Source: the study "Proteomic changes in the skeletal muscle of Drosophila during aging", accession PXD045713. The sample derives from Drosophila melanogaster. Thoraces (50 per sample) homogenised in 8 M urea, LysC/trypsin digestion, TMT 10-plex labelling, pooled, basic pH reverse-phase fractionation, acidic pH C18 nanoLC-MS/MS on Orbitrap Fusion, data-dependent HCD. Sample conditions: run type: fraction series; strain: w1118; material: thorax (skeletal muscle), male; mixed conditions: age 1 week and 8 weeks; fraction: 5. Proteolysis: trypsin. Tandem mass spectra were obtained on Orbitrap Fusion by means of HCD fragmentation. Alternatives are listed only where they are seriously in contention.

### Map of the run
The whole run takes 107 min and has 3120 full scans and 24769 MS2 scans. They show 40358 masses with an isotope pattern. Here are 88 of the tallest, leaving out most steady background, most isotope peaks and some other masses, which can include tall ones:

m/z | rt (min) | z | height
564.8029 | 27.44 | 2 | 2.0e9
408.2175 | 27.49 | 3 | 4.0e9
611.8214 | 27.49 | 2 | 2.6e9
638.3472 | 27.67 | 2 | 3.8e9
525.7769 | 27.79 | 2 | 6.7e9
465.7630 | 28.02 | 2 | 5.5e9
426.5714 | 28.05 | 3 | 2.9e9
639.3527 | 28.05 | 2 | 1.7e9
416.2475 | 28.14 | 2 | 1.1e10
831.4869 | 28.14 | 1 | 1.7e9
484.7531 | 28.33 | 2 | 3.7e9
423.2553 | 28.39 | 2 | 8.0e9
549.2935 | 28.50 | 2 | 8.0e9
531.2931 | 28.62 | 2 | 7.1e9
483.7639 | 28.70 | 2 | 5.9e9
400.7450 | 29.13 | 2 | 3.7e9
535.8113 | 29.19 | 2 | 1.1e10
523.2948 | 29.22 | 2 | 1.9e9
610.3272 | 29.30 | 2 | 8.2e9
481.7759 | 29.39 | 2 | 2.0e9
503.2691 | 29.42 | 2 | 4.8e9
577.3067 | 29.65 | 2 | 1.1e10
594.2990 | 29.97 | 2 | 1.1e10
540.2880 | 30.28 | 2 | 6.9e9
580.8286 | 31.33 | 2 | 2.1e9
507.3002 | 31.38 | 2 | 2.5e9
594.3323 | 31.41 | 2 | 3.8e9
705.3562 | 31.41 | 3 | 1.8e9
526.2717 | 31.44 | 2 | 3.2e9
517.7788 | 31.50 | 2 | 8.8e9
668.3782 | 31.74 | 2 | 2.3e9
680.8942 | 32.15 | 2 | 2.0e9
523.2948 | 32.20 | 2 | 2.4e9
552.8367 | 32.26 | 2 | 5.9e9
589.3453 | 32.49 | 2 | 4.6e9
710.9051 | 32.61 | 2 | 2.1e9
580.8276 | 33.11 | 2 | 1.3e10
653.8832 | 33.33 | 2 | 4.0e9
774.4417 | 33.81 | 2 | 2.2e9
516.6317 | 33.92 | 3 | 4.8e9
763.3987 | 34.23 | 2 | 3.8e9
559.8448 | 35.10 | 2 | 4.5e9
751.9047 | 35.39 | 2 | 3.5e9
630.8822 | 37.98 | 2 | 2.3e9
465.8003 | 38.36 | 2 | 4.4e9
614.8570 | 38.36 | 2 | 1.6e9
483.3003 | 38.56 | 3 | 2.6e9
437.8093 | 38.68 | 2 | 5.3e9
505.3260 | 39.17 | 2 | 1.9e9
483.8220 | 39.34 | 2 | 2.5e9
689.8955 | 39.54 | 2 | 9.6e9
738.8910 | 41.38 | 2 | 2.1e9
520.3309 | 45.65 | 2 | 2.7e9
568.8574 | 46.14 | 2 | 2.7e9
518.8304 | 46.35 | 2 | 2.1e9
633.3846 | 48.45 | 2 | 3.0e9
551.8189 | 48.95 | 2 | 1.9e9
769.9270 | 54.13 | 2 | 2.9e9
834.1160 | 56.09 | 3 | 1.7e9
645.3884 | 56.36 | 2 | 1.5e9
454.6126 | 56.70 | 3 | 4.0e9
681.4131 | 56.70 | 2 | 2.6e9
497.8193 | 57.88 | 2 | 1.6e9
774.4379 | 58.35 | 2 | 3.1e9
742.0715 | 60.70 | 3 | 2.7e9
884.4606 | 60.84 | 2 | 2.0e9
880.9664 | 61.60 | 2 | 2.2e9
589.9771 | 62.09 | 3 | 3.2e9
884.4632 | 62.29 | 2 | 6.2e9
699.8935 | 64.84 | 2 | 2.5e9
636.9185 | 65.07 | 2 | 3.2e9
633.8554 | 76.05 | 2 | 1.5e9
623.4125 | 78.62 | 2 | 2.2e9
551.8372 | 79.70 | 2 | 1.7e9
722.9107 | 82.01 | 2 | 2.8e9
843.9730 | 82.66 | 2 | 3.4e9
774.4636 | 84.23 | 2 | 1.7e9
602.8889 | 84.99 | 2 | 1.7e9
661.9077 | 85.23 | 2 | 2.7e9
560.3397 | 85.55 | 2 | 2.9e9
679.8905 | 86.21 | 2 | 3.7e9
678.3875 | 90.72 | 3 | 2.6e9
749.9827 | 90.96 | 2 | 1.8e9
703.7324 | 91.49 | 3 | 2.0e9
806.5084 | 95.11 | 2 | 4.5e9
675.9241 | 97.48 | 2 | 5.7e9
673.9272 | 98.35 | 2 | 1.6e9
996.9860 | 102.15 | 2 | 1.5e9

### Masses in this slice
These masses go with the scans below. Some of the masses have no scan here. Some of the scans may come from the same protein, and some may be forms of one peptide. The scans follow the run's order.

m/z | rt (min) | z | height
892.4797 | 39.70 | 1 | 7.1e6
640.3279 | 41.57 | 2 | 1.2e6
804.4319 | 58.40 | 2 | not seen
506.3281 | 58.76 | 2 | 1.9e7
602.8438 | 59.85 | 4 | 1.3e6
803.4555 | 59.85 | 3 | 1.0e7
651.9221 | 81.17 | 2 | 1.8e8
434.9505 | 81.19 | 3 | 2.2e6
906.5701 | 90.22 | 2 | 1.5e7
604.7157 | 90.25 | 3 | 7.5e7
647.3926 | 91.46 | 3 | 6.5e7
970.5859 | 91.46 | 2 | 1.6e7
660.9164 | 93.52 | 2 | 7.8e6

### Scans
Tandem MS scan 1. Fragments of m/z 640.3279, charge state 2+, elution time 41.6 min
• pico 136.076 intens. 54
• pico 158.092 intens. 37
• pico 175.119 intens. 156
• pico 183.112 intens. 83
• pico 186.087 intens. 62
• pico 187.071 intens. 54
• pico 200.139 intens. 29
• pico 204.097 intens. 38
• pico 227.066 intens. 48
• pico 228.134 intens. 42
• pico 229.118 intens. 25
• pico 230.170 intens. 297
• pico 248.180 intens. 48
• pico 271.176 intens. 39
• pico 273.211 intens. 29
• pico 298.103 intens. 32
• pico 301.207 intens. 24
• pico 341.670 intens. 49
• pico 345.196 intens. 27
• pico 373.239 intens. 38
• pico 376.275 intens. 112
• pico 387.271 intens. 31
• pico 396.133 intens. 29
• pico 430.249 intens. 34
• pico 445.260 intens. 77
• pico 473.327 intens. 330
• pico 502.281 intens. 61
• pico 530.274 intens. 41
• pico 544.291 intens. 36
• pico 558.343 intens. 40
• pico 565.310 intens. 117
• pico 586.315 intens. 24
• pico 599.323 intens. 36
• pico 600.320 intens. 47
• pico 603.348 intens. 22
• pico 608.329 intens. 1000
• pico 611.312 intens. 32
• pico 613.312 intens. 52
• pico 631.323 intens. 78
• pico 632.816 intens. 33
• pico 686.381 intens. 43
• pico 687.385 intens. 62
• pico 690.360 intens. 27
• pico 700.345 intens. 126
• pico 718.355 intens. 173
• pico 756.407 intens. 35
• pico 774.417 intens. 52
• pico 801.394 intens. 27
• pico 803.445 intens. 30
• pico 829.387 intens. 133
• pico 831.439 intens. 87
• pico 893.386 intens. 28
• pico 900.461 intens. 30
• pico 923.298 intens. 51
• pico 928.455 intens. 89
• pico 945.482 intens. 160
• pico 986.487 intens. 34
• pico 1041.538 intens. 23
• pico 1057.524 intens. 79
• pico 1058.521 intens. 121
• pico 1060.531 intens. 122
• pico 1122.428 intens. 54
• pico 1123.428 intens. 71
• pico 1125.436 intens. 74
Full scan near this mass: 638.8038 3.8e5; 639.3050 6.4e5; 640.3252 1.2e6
Labelled peaks:
158.09  y1-NH3
175.12  y1
230.17  cleaved tag
271.18  y2-NH3
373.24  a2
387.27  y3
502.28  a3
530.27  b3
586.32  y5-NH3
603.35  y5
608.33  precursor-CH4SO++
613.31  b4-CH4SO
631.32  precursor-H2O++
686.38  y6-CH4SO
700.35  b5-CH4SO
829.39  b6-CH4SO
893.39  b6
928.46  b7-CH4SO
1041.54  b8-CH4SO
Rank 1: [TMT6plex]-GNEM[Oxidation]SEVLR
Confidence: 90%

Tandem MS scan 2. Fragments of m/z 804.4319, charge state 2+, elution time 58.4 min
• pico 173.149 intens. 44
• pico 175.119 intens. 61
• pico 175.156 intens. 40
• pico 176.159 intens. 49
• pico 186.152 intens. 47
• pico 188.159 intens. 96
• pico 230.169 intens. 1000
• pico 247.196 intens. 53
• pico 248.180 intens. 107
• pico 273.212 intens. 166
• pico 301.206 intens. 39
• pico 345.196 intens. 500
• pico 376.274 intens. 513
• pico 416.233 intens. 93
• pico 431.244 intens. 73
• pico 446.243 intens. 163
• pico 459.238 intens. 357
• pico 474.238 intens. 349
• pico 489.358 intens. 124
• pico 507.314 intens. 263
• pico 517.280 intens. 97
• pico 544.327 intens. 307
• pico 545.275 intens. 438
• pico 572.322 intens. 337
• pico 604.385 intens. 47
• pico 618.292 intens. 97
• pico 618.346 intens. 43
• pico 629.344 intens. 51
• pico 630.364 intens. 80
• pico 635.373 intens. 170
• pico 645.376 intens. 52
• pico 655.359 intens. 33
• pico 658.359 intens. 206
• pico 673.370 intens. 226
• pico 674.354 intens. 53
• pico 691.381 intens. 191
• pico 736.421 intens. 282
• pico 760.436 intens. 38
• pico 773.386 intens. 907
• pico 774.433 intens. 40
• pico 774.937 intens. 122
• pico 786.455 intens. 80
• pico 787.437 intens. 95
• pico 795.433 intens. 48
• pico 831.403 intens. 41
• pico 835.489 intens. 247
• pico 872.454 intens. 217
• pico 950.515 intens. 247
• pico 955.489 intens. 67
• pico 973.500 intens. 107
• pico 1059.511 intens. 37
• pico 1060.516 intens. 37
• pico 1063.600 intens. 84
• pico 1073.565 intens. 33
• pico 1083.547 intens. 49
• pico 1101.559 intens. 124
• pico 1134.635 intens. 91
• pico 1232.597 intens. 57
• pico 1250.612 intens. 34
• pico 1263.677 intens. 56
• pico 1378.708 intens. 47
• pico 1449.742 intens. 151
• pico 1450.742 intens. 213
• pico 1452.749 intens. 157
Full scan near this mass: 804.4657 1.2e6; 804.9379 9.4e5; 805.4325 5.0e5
Labelled peaks:
230.17  cleaved tag
345.20  b1
376.27  y1
446.24  a2
474.24  b2
507.31  y2
517.28  a3
545.28  b3
618.35  y3-NH3
630.36  a4
635.37  y3
658.36  b4
736.42  y4
773.39  b5
795.43  precursor-H2O++
835.49  y5
872.45  b6
950.52  y6
955.49  b7-H2O
973.50  b7
1063.60  y7
1073.57  a8
1083.55  b8-H2O
1101.56  b8
1134.64  y8
1232.60  b9
1263.68  y9
Rank 1: [TMT6plex]-DEAIDVTQMK[TMT6plex]
Confidence: 90%

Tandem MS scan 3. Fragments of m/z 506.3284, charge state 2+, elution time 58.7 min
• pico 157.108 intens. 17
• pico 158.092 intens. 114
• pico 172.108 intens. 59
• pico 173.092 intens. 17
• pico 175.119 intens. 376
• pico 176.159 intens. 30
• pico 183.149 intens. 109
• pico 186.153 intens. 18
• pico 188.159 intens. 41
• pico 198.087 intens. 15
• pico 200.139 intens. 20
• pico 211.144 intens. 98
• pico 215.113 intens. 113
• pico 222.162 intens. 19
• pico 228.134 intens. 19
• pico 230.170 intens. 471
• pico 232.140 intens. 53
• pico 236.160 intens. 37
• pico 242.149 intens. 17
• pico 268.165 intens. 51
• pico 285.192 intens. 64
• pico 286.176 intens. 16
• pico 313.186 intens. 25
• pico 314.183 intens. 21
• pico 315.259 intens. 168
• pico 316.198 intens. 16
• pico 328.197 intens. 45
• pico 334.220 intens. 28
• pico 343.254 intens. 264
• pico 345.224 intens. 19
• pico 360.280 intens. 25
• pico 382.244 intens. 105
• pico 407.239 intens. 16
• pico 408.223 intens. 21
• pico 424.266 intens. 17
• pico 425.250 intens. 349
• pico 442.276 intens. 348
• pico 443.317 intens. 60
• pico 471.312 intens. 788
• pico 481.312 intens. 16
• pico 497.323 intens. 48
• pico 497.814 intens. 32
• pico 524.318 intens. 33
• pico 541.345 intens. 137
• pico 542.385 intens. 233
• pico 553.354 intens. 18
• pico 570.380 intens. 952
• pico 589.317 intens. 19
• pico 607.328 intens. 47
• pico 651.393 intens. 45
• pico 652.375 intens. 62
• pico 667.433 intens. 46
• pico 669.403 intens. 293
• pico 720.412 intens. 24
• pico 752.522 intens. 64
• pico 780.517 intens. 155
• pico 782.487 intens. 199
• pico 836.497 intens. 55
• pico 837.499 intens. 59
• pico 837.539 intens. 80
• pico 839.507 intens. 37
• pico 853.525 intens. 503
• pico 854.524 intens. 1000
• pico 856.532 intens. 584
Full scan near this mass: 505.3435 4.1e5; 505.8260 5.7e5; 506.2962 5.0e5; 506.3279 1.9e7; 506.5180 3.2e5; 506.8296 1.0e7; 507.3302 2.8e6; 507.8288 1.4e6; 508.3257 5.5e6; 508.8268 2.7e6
Labelled peaks:
157.11  y1-H2O
158.09  y1-NH3
175.12  y1
183.15  internal-PL-CO
200.14  internal-QV-CO
211.14  internal-PL
215.11  y2-NH3
228.13  internal-QV
230.17  cleaved tag
232.14  y2
268.17  internal-PLG
315.26  a1
328.20  y3-NH3
343.25  b1
345.22  y3
424.27  y4-H2O
425.25  y4-NH3
442.28  y4
443.32  a2
471.31  b2
497.32  precursor-H2O++
497.81  precursor-NH3++
524.32  y5-NH3
541.35  y5
542.39  a3
553.35  b3-NH3
570.38  b3
652.38  y6-NH3
667.43  b4
669.40  y6
752.52  a5
780.52  b5
837.54  b6
Rank 1: [TMT6plex]-LQVPLGR
Confidence: 99%

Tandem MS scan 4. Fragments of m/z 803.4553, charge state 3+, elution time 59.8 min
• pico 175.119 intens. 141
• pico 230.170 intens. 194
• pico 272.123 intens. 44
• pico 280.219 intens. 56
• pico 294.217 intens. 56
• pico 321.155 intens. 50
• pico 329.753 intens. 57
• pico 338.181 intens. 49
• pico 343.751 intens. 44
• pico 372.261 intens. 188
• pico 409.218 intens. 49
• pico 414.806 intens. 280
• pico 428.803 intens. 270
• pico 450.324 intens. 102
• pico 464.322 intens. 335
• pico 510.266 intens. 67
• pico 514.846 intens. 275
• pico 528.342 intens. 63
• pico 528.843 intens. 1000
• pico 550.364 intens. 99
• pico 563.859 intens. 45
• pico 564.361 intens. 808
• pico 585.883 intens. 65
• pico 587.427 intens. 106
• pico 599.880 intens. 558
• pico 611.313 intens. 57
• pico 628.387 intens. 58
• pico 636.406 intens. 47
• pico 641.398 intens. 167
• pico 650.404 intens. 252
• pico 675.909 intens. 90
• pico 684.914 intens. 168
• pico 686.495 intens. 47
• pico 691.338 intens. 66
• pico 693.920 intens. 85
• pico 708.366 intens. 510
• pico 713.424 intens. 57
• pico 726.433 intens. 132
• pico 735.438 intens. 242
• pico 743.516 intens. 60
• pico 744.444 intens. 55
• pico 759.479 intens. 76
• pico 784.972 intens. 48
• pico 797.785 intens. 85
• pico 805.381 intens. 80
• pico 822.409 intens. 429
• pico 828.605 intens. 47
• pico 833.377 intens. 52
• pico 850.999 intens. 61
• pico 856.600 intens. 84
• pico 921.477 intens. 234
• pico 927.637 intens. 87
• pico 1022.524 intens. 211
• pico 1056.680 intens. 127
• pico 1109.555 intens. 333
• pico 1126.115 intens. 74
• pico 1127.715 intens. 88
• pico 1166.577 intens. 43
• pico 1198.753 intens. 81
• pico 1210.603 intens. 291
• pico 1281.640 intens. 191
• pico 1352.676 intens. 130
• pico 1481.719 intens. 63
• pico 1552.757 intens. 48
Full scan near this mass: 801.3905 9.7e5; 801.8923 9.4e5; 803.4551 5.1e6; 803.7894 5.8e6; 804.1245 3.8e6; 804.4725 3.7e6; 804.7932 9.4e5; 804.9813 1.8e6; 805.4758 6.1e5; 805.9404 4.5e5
Labelled peaks:
175.12  y1
230.17  cleaved tag
272.12  internal-AEA
294.22  b1++
321.16  y2-NH3
338.18  y2
343.75  b2++
372.26  b3++
409.22  y3
428.80  b4++
464.32  b5++
510.27  y4
528.84  b6++
564.36  b7++
587.43  b1
599.88  b8++
611.31  y5
641.40  b9-H2O++
650.40  b9++
684.91  b10-H2O++
686.50  b2
691.34  y6-NH3
693.92  b10++
708.37  y6
735.44  b11-H2O++
743.52  b3
744.44  b11++
784.97  b12-H2O++
797.79  precursor-NH3+++
805.38  y7-NH3
822.41  y7
828.61  a4
851.00  b13++
856.60  b4
921.48  y8
927.64  b5
1022.52  y9
1056.68  b6
1109.56  y10
1127.72  b7
1198.75  b8
1210.60  y11
1281.64  y12
1352.68  y13
1481.72  y14
1552.76  y15
Rank 1: [TMT6plex]-K[TMT6plex]VGLAEAATSTVNPTTAYR
Confidence: 99%

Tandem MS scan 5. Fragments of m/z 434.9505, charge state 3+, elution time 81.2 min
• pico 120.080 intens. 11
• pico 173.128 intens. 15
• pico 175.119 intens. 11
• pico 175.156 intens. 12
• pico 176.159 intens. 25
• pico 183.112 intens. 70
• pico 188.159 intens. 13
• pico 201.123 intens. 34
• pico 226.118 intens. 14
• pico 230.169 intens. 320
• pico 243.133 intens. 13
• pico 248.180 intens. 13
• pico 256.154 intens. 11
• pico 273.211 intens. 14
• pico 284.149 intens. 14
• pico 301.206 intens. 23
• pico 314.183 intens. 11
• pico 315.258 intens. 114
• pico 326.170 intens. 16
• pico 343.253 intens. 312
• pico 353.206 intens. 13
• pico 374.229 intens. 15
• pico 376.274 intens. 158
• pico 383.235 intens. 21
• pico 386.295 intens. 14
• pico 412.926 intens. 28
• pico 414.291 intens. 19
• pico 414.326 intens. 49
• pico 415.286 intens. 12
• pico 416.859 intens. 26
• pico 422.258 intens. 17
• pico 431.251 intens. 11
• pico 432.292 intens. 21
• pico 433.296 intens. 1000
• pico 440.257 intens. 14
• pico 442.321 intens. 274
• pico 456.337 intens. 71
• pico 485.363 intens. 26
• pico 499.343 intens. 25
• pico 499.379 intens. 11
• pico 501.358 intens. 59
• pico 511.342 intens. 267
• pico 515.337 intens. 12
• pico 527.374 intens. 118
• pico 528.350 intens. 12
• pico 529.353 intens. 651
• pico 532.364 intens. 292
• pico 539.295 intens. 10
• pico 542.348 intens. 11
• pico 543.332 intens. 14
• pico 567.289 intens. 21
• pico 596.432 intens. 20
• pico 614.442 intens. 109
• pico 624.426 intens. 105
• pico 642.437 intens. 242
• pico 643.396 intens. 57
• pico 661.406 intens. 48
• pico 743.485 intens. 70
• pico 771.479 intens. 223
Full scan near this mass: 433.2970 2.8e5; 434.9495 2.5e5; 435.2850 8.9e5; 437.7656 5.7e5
Labelled peaks:
173.13  internal-SL-CO
183.11  internal-SL-H2O
201.12  internal-SL
230.17  cleaved tag
243.13  internal-LE
315.26  a1
343.25  b1
376.27  y1
414.33  a2
415.29  y2-H2O
422.26  y6-H2O++
433.30  y2
442.32  b2
501.36  a3
511.34  b3-H2O
515.34  y3-NH3
529.35  b3
532.36  y3
614.44  a4
624.43  b4-H2O
642.44  b4
643.40  y4-H2O
661.41  y4
743.49  a5
771.48  b5
Rank 1: [TMT6plex]-LVSLEVGK[TMT6plex]
Confidence: 99%

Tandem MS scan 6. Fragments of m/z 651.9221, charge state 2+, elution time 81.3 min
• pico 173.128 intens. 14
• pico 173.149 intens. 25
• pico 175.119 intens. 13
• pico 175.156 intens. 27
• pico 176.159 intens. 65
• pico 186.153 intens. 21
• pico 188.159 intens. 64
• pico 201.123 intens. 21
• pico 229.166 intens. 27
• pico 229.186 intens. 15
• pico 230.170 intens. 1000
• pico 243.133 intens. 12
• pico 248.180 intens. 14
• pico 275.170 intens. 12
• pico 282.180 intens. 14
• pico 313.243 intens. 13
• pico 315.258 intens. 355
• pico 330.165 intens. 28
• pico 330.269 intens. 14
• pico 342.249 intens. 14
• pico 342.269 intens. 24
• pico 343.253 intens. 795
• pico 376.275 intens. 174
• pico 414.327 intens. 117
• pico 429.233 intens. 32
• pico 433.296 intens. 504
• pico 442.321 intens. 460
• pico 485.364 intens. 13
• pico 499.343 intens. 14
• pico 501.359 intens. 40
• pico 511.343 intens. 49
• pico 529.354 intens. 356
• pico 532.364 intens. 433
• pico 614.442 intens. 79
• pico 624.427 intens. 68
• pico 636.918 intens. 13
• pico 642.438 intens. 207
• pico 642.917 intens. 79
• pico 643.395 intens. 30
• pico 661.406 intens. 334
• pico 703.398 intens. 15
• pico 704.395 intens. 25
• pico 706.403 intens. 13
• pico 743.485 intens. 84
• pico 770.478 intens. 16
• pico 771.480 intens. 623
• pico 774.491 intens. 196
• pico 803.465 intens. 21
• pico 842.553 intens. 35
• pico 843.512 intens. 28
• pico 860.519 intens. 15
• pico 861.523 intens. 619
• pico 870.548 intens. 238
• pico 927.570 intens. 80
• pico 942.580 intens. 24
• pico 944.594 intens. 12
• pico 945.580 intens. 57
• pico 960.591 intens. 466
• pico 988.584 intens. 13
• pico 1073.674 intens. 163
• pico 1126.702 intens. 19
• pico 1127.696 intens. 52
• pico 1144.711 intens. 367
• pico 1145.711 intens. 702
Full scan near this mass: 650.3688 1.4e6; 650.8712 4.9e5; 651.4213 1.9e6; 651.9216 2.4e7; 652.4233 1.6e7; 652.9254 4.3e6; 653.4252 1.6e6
The same neutral mass as scan 5, in a different charge state and at about the same time. Recurring here: that scan's b2, b3, b4, b5, y1, y2, y3 and y4.
Labelled peaks:
173.13  internal-SL-CO
201.12  internal-SL
230.17  cleaved tag
243.13  internal-LE
315.26  a1
330.17  internal-SLE
343.25  b1
376.28  y1
414.33  a2
429.23  internal-VSLE
433.30  y2
442.32  b2
501.36  a3
511.34  b3-H2O
529.35  b3
532.36  y3
614.44  a4
624.43  b4-H2O
642.44  b4
642.92  precursor-H2O++
643.40  y4-H2O
661.41  y4
743.49  a5
771.48  b5
774.49  y5
842.55  a6
843.51  y6-H2O
861.52  y6
870.55  b6
927.57  b7
942.58  y7-H2O
960.59  y7
Rank 1: [TMT6plex]-LVSLEVGK[TMT6plex]
Confidence: 99%

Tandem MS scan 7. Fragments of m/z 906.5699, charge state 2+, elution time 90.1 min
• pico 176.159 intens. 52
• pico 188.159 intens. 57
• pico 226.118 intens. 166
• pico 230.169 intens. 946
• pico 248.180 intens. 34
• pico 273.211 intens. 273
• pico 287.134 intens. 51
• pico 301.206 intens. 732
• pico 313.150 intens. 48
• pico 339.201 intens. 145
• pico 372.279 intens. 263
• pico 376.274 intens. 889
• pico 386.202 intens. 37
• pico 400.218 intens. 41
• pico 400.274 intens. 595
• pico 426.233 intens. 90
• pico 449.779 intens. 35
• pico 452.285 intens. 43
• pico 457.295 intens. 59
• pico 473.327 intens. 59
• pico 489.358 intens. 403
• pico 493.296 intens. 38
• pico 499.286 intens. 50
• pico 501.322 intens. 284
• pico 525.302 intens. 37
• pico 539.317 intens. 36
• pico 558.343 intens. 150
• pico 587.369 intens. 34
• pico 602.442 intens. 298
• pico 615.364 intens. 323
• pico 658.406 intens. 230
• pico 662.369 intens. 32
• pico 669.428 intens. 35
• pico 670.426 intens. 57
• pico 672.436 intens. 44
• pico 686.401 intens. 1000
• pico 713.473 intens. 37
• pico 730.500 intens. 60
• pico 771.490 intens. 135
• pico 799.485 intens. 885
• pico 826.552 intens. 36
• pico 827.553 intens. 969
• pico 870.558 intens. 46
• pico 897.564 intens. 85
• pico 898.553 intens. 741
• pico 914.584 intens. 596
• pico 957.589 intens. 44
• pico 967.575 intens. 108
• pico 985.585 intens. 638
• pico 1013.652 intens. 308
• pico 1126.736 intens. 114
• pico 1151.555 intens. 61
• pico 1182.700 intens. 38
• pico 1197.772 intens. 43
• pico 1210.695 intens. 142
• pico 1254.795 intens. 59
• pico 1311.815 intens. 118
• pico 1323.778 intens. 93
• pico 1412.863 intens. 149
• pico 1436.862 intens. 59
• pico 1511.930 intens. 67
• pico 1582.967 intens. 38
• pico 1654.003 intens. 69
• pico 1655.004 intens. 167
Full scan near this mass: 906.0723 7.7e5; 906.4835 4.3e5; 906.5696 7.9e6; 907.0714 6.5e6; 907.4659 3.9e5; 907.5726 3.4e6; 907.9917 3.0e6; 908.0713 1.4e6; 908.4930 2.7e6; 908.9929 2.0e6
Labelled peaks:
226.12  internal-PQ
230.17  cleaved tag
273.21  a1
287.13  internal-TGGA
301.21  b1
313.15  internal-SPQ
339.20  internal-PQL
372.28  a2
376.27  y1
400.27  b2
426.23  internal-SPQL
452.29  internal-PQLI
473.33  a3
489.36  y2
501.32  b3
558.34  b4
587.37  a5
602.44  y3
615.36  b5
658.41  a6
686.40  b6
713.47  y4-NH3
730.50  y4
771.49  a7
799.49  b7
827.55  y5
870.56  a8
897.56  precursor-H2O++
898.55  b8
914.58  y6
957.59  a9
967.58  b9-H2O
985.59  b9
1013.65  y7
1126.74  y8
1182.70  a11
1197.77  y9
1210.70  b11
1254.80  y10
1311.82  y11
1323.78  b12
1412.86  y12
1436.86  b13
1511.93  y13
Rank 1: [TMT6plex]-AVTGGAIVSPQLIK[TMT6plex]
Confidence: 99%

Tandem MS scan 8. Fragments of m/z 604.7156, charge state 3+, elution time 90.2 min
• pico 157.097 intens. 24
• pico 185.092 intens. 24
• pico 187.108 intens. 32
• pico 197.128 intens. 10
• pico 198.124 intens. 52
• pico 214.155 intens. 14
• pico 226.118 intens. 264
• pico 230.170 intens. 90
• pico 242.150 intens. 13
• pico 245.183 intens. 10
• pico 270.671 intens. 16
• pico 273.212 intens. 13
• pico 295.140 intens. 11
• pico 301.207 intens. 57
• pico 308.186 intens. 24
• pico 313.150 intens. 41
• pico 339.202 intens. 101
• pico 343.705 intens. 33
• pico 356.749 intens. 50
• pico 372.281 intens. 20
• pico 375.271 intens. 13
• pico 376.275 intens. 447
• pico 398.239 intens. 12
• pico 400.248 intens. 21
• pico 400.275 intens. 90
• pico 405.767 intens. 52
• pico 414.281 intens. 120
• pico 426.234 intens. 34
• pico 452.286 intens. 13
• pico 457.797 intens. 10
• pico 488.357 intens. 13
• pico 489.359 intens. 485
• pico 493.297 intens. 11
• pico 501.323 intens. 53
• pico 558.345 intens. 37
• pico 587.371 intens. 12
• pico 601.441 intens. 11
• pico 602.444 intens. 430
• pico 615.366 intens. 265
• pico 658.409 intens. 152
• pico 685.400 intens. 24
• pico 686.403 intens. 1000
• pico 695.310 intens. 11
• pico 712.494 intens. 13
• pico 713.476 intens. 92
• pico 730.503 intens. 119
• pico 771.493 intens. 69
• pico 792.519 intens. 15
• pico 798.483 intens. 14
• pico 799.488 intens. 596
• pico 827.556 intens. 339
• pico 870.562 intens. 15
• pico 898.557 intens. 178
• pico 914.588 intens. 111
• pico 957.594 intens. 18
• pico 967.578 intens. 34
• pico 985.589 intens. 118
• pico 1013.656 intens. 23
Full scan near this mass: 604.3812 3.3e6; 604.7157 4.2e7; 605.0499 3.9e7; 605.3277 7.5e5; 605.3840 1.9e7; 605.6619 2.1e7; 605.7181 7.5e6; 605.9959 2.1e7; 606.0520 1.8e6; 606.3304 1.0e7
The same neutral mass as scan 7, at another charge and at about the same time. The peaks in common include scan 7's b9, y1, y2, y3, y4, y5, y6 and y7.
Labelled peaks:
157.10  internal-SP-CO
185.09  internal-SP
187.11  internal-VS
198.12  internal-PQ-CO
214.16  internal-QL-CO
226.12  internal-PQ
230.17  cleaved tag
242.15  internal-QL
245.18  y2++
273.21  a1
295.14  internal-SPQ-H2O
301.21  b1
313.15  internal-SPQ
339.20  internal-PQL
372.28  a2
376.28  y1
400.28  b2
405.77  y5-NH3++
414.28  y5++
426.23  internal-SPQL
452.29  internal-PQLI
457.80  y6++
489.36  y2
501.32  b3
558.35  b4
587.37  a5
602.44  y3
615.37  b5
658.41  a6
686.40  b6
712.49  y4-H2O
713.48  y4-NH3
730.50  y4
771.49  a7
799.49  b7
827.56  y5
870.56  a8
898.56  b8
914.59  y6
957.59  a9
967.58  b9-H2O
985.59  b9
1013.66  y7
Rank 1: [TMT6plex]-AVTGGAIVSPQLIK[TMT6plex]
Confidence: 99%

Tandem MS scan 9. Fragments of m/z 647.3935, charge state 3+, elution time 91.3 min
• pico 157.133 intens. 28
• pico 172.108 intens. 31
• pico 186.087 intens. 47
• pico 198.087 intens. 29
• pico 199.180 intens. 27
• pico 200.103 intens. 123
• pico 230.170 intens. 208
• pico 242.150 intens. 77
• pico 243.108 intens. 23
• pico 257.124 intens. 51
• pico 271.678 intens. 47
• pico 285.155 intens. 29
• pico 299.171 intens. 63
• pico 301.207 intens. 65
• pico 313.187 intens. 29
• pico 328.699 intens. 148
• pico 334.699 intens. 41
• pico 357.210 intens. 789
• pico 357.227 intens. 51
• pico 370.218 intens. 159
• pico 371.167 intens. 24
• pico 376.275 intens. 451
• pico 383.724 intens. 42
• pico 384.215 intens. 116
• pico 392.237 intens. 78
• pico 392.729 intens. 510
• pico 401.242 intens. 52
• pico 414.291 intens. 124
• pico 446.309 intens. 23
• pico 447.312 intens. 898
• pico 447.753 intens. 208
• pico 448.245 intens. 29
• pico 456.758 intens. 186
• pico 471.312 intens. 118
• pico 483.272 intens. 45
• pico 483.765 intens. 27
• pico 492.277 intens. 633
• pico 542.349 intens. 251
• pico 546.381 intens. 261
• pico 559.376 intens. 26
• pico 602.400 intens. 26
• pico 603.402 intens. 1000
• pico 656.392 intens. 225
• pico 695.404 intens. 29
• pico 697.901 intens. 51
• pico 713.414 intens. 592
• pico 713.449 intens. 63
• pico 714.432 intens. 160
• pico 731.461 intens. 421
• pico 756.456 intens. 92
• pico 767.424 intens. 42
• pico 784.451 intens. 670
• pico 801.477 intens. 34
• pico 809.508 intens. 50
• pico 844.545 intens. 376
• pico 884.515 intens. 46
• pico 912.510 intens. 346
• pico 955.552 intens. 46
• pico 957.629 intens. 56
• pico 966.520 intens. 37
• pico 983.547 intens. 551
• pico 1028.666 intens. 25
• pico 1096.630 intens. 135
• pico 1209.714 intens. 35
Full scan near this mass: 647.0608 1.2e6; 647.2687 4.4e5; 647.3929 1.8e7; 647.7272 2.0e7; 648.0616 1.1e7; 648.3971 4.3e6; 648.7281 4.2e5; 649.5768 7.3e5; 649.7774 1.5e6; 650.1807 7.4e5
Labelled peaks:
172.11  internal-AQ-CO
186.09  internal-AN
200.10  internal-AQ
230.17  cleaved tag
242.15  internal-LQ
243.11  internal-GAN
257.12  internal-GAQ
285.16  internal-QGV
299.17  internal-LQG
301.21  b1
313.19  internal-QAI
371.17  internal-NGAQ
376.28  y1
414.29  b2
447.31  y2
471.31  b3
542.35  b4
546.38  y3
603.40  y4
656.39  b5
695.40  b6-H2O
713.41  b6
714.43  y5-NH3
731.46  y5
756.46  a7
767.42  b7-NH3
784.45  b7
844.55  y6
884.52  a8
912.51  b8
955.55  a9
957.63  y7
966.52  b9-NH3
983.55  b9
1028.67  y8
1096.63  b10
1209.71  b11
Rank 1: [TMT6plex]-AIGANGAQAILQGVAK[TMT6plex]
Confidence: 99%

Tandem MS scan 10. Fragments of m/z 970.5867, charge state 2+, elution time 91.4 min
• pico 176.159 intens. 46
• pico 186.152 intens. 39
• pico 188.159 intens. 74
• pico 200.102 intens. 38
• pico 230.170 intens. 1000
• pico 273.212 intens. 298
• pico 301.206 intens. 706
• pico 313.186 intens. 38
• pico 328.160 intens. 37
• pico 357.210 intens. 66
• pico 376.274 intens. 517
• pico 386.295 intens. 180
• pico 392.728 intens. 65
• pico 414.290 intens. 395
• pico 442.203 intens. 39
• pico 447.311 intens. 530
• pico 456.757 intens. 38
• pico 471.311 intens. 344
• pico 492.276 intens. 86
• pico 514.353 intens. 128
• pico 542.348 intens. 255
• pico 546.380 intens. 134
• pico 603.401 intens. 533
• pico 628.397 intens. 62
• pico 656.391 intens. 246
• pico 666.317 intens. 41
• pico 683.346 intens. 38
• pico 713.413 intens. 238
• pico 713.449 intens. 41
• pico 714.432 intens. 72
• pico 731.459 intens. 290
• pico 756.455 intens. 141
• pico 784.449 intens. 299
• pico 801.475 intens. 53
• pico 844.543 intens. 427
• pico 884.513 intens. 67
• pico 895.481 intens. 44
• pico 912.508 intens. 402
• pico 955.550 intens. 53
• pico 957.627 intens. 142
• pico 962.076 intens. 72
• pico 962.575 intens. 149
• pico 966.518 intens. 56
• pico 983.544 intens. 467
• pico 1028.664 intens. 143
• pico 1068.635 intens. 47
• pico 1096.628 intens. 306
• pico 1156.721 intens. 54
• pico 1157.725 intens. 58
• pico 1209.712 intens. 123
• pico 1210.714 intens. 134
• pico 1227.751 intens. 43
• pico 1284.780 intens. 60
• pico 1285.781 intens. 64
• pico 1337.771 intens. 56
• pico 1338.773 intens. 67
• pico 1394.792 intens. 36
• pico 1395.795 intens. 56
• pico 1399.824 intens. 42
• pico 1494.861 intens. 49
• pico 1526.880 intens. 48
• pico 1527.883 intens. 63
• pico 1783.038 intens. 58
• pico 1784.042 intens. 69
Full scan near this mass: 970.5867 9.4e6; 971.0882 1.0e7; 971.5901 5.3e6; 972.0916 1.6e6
Same neutral mass as scan 9, in a different charge state and at about the same time. Shared peaks include that scan's y1, y2, y3, y4, y5, y6, y7 and y8.
Labelled peaks:
200.10  internal-AQ
230.17  cleaved tag
273.21  a1
301.21  b1
313.19  internal-QAI
328.16  internal-GAQA
376.27  y1
386.30  a2
414.29  b2
447.31  y2
471.31  b3
514.35  a4
542.35  b4
546.38  y3
603.40  y4
628.40  a5
656.39  b5
713.41  b6
714.43  y5-NH3
731.46  y5
756.46  a7
784.45  b7
844.54  y6
884.51  a8
895.48  b8-NH3
912.51  b8
955.55  a9
957.63  y7
962.08  precursor-NH3++
962.58  precursor-NH3++ 13C
966.52  b9-NH3
983.54  b9
1028.66  y8
1068.64  a10
1096.63  b10
1156.72  y9
1157.73  y9 13C
1209.71  b11
1210.71  b11 13C
1227.75  y10
1284.78  y11
1285.78  y11 13C
1337.77  b12
1338.77  b12 13C
1394.79  b13
1395.80  b13 13C
1526.88  y14
1527.88  y14 13C
Rank 1: [TMT6plex]-AIGANGAQAILQGVAK[TMT6plex]
Confidence: 99%

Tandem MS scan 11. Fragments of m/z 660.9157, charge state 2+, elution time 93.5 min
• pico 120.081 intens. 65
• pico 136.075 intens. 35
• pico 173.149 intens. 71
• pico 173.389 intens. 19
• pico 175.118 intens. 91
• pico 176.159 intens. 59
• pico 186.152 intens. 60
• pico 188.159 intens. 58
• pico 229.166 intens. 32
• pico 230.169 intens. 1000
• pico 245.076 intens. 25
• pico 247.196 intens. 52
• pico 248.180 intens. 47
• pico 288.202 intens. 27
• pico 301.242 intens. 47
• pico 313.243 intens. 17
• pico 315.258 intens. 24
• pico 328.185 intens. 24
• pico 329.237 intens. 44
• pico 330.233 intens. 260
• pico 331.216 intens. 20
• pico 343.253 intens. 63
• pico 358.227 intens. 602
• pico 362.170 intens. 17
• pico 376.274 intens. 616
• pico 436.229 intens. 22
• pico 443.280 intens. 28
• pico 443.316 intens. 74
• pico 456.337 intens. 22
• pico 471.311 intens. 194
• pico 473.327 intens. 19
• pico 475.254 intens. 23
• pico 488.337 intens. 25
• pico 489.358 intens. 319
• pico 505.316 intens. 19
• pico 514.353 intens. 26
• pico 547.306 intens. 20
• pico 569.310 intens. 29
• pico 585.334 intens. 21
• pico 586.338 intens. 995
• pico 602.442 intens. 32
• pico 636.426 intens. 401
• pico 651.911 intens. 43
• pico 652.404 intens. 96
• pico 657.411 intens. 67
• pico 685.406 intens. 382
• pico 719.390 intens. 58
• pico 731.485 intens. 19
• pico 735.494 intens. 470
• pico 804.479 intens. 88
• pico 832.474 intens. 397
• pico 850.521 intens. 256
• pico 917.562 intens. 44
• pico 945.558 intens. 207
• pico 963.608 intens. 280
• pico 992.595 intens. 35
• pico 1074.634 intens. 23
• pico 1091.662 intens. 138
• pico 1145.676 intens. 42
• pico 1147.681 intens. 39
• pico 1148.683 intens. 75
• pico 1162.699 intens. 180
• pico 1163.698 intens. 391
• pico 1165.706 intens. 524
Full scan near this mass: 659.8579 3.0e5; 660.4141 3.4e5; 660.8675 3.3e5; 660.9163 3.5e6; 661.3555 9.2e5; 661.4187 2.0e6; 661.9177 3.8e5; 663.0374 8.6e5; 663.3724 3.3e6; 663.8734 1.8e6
Labelled peaks:
120.08  immonium F
230.17  cleaved tag
315.26  a1
343.25  b1
362.17  internal-DVF
376.27  y1
443.32  a2
471.31  b2
475.25  internal-DVFI
489.36  y2
569.31  b3-NH3
586.34  b3
636.43  y3
651.91  precursor-H2O++
652.40  precursor-NH3++
657.41  a4
685.41  b4
735.49  y4
804.48  a5
832.47  b5
850.52  y5
917.56  a6
945.56  b6
Rank 1: [TMT6plex]-LQDVFIK[TMT6plex]
Confidence: 60%
Not ruled out: [TMT6plex]-LDQVFIK[TMT6plex] (prob. 10%)

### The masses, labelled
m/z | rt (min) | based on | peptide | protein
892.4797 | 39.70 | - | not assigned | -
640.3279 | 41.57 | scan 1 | [TMT6plex]-GNEM[Oxidation]SEVLR | Vha68-1 (or a close relative)
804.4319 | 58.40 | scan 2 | [TMT6plex]-DEAIDVTQMK[TMT6plex] | CG11334
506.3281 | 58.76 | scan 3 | [TMT6plex]-LQVPLGR | Acsf2
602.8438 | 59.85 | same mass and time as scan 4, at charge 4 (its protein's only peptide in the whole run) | [TMT6plex]-K[TMT6plex]VGLAEAATSTVNPTTAYR | Mecr (rests on one peptide)
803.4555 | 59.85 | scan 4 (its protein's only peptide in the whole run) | [TMT6plex]-K[TMT6plex]VGLAEAATSTVNPTTAYR | Mecr (rests on one peptide)
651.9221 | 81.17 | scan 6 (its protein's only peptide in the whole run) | [TMT6plex]-LVSLEVGK[TMT6plex] | Aldh7A1 (rests on one peptide)
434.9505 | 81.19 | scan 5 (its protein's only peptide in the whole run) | [TMT6plex]-LVSLEVGK[TMT6plex] | Aldh7A1 (rests on one peptide)
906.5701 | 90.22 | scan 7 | [TMT6plex]-AVTGGAIVSPQLIK[TMT6plex] | Acsf2
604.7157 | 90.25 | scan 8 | [TMT6plex]-AVTGGAIVSPQLIK[TMT6plex] | Acsf2
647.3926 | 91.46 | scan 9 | [TMT6plex]-AIGANGAQAILQGVAK[TMT6plex] | CG11334
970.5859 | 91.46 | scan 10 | [TMT6plex]-AIGANGAQAILQGVAK[TMT6plex] | CG11334
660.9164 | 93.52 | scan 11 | [TMT6plex]-LQDVFIK[TMT6plex] (uncertain) | -

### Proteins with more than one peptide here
- Scans 2, 9 and 10: 2 peptides of Methylthioribose-1-phosphate isomerase (CG11334, Q9V9X4). These scans cover residues 112-121 and 141-156 of its 364 residues.
- Scans 3, 7 and 8: 2 peptides of Medium-chain acyl-CoA ligase ACSF2, mitochondrial (Acsf2, Q9VMR6). These scans cover residues 340-346 and 350-363 of its 593 residues.